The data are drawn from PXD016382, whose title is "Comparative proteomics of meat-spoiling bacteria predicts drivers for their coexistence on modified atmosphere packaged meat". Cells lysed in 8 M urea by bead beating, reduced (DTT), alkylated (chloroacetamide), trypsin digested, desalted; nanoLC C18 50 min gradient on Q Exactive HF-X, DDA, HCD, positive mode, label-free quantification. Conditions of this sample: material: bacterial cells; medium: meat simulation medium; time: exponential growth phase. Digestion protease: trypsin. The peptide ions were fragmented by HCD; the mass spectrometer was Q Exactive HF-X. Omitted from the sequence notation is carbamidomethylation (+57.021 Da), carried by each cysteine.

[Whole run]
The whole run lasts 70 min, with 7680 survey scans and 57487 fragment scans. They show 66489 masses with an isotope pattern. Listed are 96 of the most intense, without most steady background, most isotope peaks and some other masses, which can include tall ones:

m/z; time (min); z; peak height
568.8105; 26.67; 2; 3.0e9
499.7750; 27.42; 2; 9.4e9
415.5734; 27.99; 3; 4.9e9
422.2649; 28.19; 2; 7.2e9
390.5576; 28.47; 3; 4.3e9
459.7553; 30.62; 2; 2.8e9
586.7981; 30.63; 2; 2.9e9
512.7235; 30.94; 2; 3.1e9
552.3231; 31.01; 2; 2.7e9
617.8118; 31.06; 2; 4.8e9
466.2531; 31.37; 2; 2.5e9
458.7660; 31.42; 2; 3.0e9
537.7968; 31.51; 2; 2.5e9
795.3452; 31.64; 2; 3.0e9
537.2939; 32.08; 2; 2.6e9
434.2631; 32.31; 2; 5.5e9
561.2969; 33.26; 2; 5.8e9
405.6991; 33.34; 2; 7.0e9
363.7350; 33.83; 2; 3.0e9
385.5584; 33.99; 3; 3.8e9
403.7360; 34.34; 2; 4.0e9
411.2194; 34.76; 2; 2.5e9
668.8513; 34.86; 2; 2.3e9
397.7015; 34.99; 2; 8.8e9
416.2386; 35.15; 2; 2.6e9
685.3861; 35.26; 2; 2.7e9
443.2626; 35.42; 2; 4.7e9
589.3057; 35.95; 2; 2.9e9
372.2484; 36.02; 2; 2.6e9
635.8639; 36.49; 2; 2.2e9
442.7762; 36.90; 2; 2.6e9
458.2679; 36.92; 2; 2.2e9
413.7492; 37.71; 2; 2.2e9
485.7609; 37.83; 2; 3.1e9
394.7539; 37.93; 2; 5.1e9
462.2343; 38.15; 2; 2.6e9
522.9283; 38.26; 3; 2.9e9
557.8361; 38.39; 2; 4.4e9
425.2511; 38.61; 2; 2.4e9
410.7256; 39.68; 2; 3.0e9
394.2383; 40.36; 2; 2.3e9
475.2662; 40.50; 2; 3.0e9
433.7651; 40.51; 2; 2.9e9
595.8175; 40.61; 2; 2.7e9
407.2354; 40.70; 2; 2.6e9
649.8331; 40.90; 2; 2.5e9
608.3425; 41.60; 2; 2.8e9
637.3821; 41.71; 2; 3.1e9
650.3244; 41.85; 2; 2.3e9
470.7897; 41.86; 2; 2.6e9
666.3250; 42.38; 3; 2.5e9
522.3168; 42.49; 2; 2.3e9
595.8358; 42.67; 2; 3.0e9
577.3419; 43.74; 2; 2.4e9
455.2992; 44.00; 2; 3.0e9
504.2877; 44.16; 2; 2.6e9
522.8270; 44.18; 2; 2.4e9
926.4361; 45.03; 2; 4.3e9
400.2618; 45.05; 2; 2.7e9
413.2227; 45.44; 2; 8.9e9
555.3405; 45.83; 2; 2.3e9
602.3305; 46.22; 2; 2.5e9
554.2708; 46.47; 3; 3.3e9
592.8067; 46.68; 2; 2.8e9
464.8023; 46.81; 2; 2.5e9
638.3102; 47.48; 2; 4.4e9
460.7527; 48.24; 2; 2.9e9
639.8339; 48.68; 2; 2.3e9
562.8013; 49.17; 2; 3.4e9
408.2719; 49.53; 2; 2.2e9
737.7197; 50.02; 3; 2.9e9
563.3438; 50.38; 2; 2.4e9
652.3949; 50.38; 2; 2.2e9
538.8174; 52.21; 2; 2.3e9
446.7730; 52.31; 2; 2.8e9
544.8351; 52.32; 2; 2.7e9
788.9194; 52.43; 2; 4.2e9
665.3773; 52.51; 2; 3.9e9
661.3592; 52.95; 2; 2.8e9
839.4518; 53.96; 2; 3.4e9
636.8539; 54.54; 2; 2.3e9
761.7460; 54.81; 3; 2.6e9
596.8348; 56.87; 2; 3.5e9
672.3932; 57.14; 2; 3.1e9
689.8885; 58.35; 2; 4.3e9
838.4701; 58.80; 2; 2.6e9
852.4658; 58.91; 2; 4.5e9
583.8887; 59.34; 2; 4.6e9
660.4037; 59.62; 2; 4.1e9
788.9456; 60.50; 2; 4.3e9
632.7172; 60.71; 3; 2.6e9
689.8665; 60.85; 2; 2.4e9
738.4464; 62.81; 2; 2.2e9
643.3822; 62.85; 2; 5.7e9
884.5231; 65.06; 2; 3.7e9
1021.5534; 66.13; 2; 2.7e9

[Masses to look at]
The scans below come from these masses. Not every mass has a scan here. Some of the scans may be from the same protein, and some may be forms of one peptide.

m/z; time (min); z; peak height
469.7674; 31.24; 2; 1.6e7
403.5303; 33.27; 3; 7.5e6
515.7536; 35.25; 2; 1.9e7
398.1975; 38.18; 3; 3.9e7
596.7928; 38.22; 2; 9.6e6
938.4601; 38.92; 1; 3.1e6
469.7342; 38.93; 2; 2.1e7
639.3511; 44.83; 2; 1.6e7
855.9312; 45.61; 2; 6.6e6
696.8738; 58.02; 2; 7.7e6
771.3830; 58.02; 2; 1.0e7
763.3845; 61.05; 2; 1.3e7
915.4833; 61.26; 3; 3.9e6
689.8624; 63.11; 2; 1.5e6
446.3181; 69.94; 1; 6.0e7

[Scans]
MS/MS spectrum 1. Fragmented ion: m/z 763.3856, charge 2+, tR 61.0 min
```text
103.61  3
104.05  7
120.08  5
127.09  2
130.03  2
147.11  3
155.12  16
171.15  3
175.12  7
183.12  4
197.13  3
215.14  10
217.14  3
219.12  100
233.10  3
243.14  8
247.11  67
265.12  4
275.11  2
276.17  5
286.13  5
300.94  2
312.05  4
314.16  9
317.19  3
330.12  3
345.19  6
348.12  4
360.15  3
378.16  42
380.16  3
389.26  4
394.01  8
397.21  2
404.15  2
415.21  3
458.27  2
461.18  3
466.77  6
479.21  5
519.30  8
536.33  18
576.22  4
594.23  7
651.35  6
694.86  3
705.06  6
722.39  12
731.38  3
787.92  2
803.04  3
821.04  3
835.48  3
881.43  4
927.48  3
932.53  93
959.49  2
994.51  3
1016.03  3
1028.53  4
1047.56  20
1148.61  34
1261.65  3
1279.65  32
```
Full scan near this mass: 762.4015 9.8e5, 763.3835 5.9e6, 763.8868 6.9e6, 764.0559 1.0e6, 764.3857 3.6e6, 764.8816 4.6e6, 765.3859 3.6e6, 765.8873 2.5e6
Sequence: M[+15.9949]VMTDPIADFLTR (99%)
From: Small ribosomal subunit protein uS8 (rpsH, A0A1D2LJB2)
Annotated peaks: 219.12 a2+ | 932.53 y8+ | 247.11 b2+ | 378.16 b3+ | 1148.61 y10+ | 1279.65 y11+ | 1047.56 y9+ | 536.33 y4+ | 722.39 y6+ | 215.14 internal-LT | 314.16 b3-CH4SO+ | 519.30 y4-NH3+ | 104.05 imm(M) | 175.12 y1+ | 594.23 b5+ | 651.35 y5+ | 466.77 y8++ | 479.21 b4+ | 276.17 y2+ | 120.08 imm(F) | 576.22 b5-H2O+ | 183.12 b2-CH4SO+ | 389.26 y3+ | 348.12 internal-MTD | 233.10 internal-MT | 835.48 y7+ | 731.38 precursor-CH4SO++ | 197.13 internal-LT-H2O | 415.21 b4-CH4SO+ | 360.15 b3-H2O+ | 330.12 internal-MTD-H2O | 1261.65 y11-H2O+ | 397.21 internal-DPIA

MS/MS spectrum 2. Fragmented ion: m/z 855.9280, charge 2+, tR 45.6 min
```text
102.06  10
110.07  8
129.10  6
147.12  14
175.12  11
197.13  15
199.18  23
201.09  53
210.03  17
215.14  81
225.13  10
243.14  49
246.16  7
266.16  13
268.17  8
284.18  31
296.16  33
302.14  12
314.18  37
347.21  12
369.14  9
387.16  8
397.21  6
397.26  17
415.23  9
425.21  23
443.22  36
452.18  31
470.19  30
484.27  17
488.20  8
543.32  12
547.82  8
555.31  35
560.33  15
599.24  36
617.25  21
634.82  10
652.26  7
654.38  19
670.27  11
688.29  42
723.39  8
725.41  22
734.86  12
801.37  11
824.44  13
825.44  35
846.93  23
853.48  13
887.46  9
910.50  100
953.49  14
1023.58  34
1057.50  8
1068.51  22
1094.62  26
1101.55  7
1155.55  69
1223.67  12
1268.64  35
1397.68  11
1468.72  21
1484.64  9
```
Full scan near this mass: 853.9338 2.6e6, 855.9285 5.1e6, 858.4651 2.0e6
Sequence: EIAELSDETYYLHK (99%)
From: ABC transporter ATP-binding protein (yclH, A0A1D2LP82)
Annotated peaks: 215.14 a2+ | 1155.55 y9+ | 243.14 b2+ | 314.18 b3+ | 443.22 b4+ | 1268.64 y10+ | 296.16 b3-H2O+ | 284.18 y2+ | 425.21 b4-H2O+ | 846.93 precursor-H2O++ | 1068.51 y8+ | 1468.72 y12+ | 397.26 y3+ | 560.33 y4+ | 953.49 y7+ | 147.12 y1+ | 824.44 y6+ | 266.16 y2-H2O+ | 734.86 y12++ | 1397.68 y11+ | 102.06 a1+ | 634.82 y10++ | 225.13 b2-H2O+ | 415.23 a4+ | 723.39 y5+ | 110.07 imm(H) | 129.10 y1-H2O+

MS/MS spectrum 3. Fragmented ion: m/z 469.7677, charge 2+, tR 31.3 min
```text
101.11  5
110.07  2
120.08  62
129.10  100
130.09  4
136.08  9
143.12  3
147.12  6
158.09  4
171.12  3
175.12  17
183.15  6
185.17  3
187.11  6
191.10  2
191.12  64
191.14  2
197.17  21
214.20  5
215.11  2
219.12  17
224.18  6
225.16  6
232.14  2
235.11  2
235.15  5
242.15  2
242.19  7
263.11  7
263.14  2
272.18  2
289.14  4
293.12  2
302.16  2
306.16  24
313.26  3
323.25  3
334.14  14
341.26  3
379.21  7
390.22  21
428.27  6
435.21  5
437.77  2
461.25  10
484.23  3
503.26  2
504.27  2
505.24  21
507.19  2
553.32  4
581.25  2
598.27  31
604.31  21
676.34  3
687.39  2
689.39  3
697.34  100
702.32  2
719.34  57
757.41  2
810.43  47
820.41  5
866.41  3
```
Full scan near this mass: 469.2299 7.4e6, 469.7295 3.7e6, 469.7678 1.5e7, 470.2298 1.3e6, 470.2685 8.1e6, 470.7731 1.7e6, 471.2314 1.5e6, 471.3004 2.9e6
Sequence: KIVYEMR (99%)
From: Coproheme decarboxylase (hemQ, A0A1D2LJE6)
Annotated peaks: 697.34 y5+ | 810.43 y6+ | 598.27 y4+ | 306.16 y2+ | 175.12 y1+ | 461.25 precursor-NH3++ | 136.08 imm(Y) | 242.19 b2+ | 225.16 b2-NH3+ | 224.18 b2-H2O+ | 101.11 a1+ | 214.20 a2+ | 435.21 y3+ | 289.14 y2-NH3+ | 158.09 y1-NH3+ | 313.26 a3+ | 341.26 b3+ | 323.25 b3-H2O+ | 581.25 y4-NH3+
Probable co-eluting peptide: AFDVDSQR (2+, m/z 469.23): 219.12 b2+ | 334.14 b3+ | 390.22 y3+ | 505.24 y4+ | 604.31 y5+ | 719.34 y6+ | 866.41 y7+

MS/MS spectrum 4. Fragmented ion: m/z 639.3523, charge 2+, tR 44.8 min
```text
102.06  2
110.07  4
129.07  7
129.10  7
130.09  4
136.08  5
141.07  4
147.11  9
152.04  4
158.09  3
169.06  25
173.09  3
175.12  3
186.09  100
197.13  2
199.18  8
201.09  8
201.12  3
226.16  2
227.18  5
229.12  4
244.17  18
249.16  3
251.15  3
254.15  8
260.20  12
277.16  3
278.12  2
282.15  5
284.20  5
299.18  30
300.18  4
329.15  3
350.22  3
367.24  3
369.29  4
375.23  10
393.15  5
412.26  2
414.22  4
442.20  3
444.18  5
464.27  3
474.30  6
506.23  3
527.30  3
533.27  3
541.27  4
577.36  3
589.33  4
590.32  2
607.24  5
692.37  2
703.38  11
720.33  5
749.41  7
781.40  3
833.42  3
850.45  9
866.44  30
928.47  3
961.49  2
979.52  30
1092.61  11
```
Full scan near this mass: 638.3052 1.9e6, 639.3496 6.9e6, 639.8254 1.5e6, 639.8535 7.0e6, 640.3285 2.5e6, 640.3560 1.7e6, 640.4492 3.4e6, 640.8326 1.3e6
Sequence: GQILYNDVDIK (99%)
From: ABC transporter ATP-binding protein (yclH, A0A1D2LP82)
Annotated peaks: 186.09 b2+ | 299.18 b3+ | 866.44 y7+ | 979.52 y8+ | 169.06 b2-NH3+ | 260.20 y2+ | 1092.61 y9+ | 703.38 y6+ | 375.23 y3+ | 147.11 y1+ | 199.18 internal-IL-CO | 129.10 y1-H2O+ | 474.30 y4+ | 227.18 internal-IL | 282.15 b3-NH3+ | 444.18 internal-NDVD | 136.08 imm(Y) | 393.15 internal-YND | 589.33 y5+ | 229.12 internal-DI | 130.09 y1-NH3+ | 506.23 internal-LYND | 158.09 a2+ | 249.16 internal-LY-CO | 277.16 internal-LY | 201.12 internal-DI-CO | 329.15 internal-NDV | 412.26 b4+ | 278.12 internal-YN

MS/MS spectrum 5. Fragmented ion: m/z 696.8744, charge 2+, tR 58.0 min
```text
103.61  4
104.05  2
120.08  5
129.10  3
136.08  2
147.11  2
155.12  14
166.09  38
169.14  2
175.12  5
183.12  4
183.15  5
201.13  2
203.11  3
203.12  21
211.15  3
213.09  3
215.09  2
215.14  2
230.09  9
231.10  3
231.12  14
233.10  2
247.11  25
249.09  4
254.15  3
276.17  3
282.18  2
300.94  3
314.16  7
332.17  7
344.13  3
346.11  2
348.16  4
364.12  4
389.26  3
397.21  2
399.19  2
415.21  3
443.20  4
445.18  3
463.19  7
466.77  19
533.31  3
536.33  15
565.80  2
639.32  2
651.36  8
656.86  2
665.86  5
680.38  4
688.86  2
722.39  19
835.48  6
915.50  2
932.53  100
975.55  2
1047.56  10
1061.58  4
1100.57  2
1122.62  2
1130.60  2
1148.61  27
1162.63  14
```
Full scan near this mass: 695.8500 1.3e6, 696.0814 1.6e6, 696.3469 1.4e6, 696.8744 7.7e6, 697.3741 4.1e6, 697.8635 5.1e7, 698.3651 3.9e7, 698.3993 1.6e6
Sequence: no reliable match

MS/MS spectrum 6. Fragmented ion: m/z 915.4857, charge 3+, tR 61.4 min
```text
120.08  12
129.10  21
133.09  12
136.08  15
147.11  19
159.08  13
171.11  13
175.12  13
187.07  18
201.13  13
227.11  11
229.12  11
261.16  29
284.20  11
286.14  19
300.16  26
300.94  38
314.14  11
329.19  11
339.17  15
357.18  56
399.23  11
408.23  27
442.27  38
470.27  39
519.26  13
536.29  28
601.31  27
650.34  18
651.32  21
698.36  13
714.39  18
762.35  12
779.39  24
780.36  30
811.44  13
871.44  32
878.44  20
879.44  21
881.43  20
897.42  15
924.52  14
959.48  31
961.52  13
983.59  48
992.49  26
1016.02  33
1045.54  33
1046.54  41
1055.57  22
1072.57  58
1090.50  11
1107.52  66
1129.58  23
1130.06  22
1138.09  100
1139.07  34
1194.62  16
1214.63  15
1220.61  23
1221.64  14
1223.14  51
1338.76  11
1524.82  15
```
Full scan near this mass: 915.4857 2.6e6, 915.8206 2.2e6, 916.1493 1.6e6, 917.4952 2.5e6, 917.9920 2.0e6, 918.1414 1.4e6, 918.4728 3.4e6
Sequence: ADLGLMLLRPELSDLN[+0.9840]NVENQFNK (65%) or ADLGLMLLRPELSDLNNVEN[+0.9840]QFNK (25%) or ADLGLMLLRPELSDLNN[+0.9840]VENQFNK (5%)
Too few site-determining ions to place the modification firmly.
From: Coproheme decarboxylase (hemQ, A0A1D2LJE6)
Annotated peaks for the first candidate: 1138.09 y19++ | 1107.52 y9+ | 1072.57 y18++ | 357.18 b4+ | 1223.14 y21++ | 983.59 b9+ | 470.27 b5+ | 442.27 a5+ | 1016.02 y17++ | 959.48 y16++ | 261.16 y2+ | 536.29 y4+ | 601.31 b6+ | 408.23 y3+ | 300.16 b3+ | 992.49 y8+ | 779.39 y6+ | 1129.58 y19-NH3++ | 1220.61 y10+ | 129.10 y1-H2O+ | 879.44 y7+ isotope | 881.43 y15++ | 878.44 y7+ | 147.11 y1+ | 286.14 internal-DLG | 650.34 y5+ | 714.39 b7+ | 187.07 b2+ | 1194.62 y20++ | 1524.82 b14+ | 1214.63 y21-NH3++ | 339.17 b4-H2O+ | 159.08 a2+ | 171.11 internal-LG | 519.26 y4-NH3+ | 201.13 internal-LS | 762.35 y6-NH3+ | 120.08 imm(F) | 229.12 internal-DL | 227.11 internal-PE | 1090.50 y9-NH3+ | 399.23 internal-DLGL | 329.19 a4+ | 284.20 internal-LGL

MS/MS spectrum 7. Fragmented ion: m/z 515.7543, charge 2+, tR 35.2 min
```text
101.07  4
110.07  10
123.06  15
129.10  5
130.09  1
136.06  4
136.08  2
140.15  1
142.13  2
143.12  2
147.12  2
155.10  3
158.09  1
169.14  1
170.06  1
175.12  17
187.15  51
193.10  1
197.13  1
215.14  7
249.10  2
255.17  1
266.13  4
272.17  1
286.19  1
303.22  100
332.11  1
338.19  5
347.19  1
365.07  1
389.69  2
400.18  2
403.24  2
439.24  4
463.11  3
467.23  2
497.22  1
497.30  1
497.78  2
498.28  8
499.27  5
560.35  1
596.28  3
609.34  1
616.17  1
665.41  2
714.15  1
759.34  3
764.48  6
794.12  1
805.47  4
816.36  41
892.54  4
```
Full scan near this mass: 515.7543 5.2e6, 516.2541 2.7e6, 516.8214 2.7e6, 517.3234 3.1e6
Sequence: TIGYEEYR (99%)
From: ABC transporter ATP-binding protein (yclH, A0A1D2LP82)
Annotated peaks: 187.15 a2+ | 816.36 y6+ | 175.12 y1+ | 215.14 b2+ | 338.19 y2+ | 596.28 y4+ | 759.34 y5+ | 467.23 y3+ | 136.08 imm(Y) | 272.17 b3+ | 158.09 y1-NH3+ | 197.13 b2-H2O+

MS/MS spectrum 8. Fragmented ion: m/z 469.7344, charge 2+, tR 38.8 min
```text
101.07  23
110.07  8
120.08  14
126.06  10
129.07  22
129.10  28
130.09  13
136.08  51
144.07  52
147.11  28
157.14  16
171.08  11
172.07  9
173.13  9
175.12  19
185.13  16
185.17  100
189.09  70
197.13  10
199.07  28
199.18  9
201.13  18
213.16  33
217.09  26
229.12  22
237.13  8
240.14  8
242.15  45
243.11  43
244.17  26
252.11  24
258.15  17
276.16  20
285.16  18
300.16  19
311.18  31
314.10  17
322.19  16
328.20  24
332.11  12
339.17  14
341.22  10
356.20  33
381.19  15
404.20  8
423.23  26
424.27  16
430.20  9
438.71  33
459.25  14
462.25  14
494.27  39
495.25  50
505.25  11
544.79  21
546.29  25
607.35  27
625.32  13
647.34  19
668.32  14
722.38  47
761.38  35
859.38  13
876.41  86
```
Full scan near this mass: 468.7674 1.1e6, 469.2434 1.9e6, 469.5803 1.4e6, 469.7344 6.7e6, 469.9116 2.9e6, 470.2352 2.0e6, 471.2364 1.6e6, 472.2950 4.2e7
Sequence: DTDLAFEK (99%)
From: ABC transporter ATP-binding protein (yclH, A0A1D2LP82)
Annotated peaks: 189.09 a2+ | 722.38 y6+ | 494.27 y4+ | 147.11 y1+ | 199.07 b2-H2O+ | 129.10 y1-H2O+ | 607.35 y5+ | 423.23 y3+ | 217.09 b2+ | 276.16 y2+ | 300.16 internal-DLA | 258.15 y2-H2O+ | 314.10 b3-H2O+ | 120.08 imm(F) | 130.09 y1-NH3+ | 332.11 b3+
Probable co-eluting peptide: NHPLYLYTCPK (3+, m/z 469.24): 244.17 y2+ | 252.11 b2+ | 404.20 y3+ | 462.25 b4+ | 505.25 y4+ | 625.32 b5+ | 668.32 y5+

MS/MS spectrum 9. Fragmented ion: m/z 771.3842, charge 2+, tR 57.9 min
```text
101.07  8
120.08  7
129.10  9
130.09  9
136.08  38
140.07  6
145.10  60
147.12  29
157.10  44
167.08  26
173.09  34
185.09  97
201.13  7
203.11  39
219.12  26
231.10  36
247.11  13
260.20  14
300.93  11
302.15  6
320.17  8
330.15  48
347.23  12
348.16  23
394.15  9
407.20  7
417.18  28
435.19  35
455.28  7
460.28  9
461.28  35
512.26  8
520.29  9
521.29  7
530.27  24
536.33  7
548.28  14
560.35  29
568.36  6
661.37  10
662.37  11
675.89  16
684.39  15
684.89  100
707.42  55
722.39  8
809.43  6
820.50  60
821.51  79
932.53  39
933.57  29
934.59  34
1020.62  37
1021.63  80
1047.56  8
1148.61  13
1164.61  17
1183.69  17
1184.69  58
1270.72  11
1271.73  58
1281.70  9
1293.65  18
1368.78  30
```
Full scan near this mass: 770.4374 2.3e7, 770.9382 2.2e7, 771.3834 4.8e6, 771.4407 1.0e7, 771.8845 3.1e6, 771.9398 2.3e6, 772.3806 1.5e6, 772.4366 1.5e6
Against scan 1, the neutral mass is about 16.00 Da heavier. Shared peaks include scan 1's b2+, y4+, y6+, y8+, y9+ and y10+. Moved by the same mass: that scan's b3+ to 394.15.
Sequence: M[+15.9949]VM[+15.9949]TDPIADFLTR (90%)
From: Small ribosomal subunit protein uS8 (rpsH, A0A1D2LJB2)
Annotated peaks: 932.53 y8+ | 219.12 a2+ | 247.11 b2+ | 1148.61 y10+ | 394.15 b3+ | 722.39 y6+ | 1047.56 y9+ | 536.33 y4+ | 120.08 imm(F)
Probable co-eluting peptide: TAPSYSILFVNSIK (2+, m/z 770.44): 147.12 y1+ | 173.09 b2+ | 260.20 y2+ | 347.23 y3+ | 461.28 y4+ | 560.35 y5+ | 707.42 y6+ | 820.50 y7+ | 1020.62 y9+ | 1183.69 y10+ | 1270.72 y11+

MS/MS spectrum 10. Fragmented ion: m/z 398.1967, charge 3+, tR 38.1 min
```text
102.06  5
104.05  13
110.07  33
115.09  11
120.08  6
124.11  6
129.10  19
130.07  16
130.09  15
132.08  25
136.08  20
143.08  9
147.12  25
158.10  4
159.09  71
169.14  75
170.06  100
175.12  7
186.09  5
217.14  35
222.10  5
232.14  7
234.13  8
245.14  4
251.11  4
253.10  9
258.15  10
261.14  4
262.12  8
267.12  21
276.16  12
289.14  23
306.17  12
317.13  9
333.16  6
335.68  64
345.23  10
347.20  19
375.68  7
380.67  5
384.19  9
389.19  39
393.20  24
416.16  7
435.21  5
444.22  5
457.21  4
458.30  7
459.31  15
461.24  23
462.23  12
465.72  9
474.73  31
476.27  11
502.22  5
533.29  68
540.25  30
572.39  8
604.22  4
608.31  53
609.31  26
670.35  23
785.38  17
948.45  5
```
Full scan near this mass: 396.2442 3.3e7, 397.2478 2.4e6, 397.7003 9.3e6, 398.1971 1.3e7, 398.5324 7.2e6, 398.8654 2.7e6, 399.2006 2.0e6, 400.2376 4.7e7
Sequence: LMYDHGMIGR (99%)
From: Coproheme decarboxylase (hemQ, A0A1D2LJE6)
Annotated peaks: 533.29 y5+ | 335.68 y6++ | 217.14 a2+ | 110.07 imm(H) | 474.73 y8++ | 540.25 y9++ | 393.20 y7++ | 670.35 y6+ | 136.08 imm(Y) | 785.38 y7+ | 104.05 imm(M) | 476.27 y4+ | 345.23 y3+ | 384.19 y7-H2O++ | 465.72 y8-H2O++ | 232.14 y2+ | 175.12 y1+ | 416.16 internal-YDH | 948.45 y8+ | 245.14 b2+ | 158.10 y1-NH3+

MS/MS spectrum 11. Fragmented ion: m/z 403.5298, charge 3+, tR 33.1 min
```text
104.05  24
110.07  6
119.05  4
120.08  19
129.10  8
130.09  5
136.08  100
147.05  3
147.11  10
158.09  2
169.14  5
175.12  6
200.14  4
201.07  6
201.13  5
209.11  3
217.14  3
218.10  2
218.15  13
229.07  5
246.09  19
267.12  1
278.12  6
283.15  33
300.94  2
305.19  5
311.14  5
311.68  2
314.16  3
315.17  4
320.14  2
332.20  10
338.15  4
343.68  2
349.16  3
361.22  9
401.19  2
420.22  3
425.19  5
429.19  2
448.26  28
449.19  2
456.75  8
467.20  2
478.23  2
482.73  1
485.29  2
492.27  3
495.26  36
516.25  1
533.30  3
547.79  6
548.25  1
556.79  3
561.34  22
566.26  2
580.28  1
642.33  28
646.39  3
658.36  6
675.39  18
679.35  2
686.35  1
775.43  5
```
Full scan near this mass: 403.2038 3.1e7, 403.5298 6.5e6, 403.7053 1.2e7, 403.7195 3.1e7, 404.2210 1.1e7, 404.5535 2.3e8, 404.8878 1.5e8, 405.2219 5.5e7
Compared with scan 10, the neutral mass is about 16.00 Da heavier. Shared peaks include scan 10's y1+. Moved by the same mass, divided by the ion's charge: scan 10's y4+ to 492.27, y6+ to 686.35, y6++ to 343.68, y7++ to 401.19, y8++ to 482.73.
Sequence: LMYDHGM[+15.9949]IGR (99%)
From: Coproheme decarboxylase (hemQ, A0A1D2LJE6)
Annotated peaks: 136.08 imm(Y) | 104.05 imm(M) | 175.12 y1+ | 110.07 imm(H) | 492.27 y4+ | 217.14 a2+ | 343.68 y6++ | 311.68 y6-CH4SO++ | 401.19 y7++ | 485.29 y5-CH4SO+ | 158.09 y1-NH3+ | 482.73 y8++ | 548.25 y9++ | 516.25 y9-CH4SO++ | 686.35 y6+

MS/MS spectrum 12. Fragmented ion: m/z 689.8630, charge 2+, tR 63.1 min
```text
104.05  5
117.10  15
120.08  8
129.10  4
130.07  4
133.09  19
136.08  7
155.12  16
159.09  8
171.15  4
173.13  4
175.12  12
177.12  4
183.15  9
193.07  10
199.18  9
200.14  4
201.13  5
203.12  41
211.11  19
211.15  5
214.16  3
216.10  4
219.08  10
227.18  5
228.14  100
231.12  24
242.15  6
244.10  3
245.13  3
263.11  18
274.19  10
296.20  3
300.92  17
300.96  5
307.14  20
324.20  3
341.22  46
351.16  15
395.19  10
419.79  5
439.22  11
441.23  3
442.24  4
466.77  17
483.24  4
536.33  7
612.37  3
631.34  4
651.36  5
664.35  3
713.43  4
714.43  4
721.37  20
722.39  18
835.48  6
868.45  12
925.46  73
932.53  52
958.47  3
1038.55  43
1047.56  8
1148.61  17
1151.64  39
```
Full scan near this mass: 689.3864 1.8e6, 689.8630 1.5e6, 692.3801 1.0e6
Compared with scan 1, the neutral mass is about 147.05 Da lighter. Recurring here: scan 1's y4+, y5+, y6+, y7+, y8+, y8++, y9+ and y10+.
Sequence: VMTDPIADFLTR (99%)
From: Small ribosomal subunit protein uS8 (rpsH, A0A1D2LJB2)
Annotated peaks: 932.53 y8+ | 203.12 a2+ | 231.12 b2+ | 722.39 y6+ | 1148.61 y10+ | 466.77 y8++ | 175.12 y1+ | 120.08 imm(F) | 1047.56 y9+ | 536.33 y4+ | 835.48 y7+ | 651.36 y5+ | 104.05 imm(M)
Probable co-eluting peptide: VQLIGFGNFEVR (2+, m/z 689.88): 228.14 b2+ | 274.19 y2+ | 341.22 b3+ | 664.35 y5+ | 721.37 y6+ | 868.45 y7+ | 925.46 y8+ | 1038.55 y9+ | 1151.64 y10+

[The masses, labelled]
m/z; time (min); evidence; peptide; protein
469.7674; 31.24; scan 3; KIVYEMR; hemQ
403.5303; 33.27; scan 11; LMYDHGM[+15.9949]IGR; hemQ
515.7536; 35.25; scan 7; TIGYEEYR; yclH
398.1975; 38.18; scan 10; LMYDHGMIGR; hemQ
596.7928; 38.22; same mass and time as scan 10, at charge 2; LMYDHGMIGR; hemQ
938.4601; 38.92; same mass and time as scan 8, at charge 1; DTDLAFEK; yclH
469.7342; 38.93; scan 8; DTDLAFEK; yclH
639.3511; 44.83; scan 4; GQILYNDVDIK; yclH
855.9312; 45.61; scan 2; EIAELSDETYYLHK; yclH
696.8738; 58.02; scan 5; not assigned; -
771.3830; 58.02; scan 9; M[+15.9949]VM[+15.9949]TDPIADFLTR; rpsH
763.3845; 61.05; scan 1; M[+15.9949]VMTDPIADFLTR; rpsH
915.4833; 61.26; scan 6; ADLGLMLLRPELSDLN[+0.9840]NVENQFNK (site uncertain); hemQ
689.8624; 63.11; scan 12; VMTDPIADFLTR; rpsH
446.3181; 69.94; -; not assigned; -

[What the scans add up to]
- Scans 1, 9 and 12: 2 peptides of Small ribosomal subunit protein uS8 (rpsH, A0A1D2LJB2). These scans cover residues 1-13 of its 132 residues.
- Scans 2, 4, 7 and 8: 4 peptides of ABC transporter ATP-binding protein (yclH, A0A1D2LP82). These scans cover residues 25-32, 62-80 and 204-217 of its 224 residues.
- Scans 3, 6, 10 and 11: 3 peptides of Coproheme decarboxylase (hemQ, A0A1D2LJE6). These scans cover residues 68-91, 166-175 and 210-216 of its 247 residues.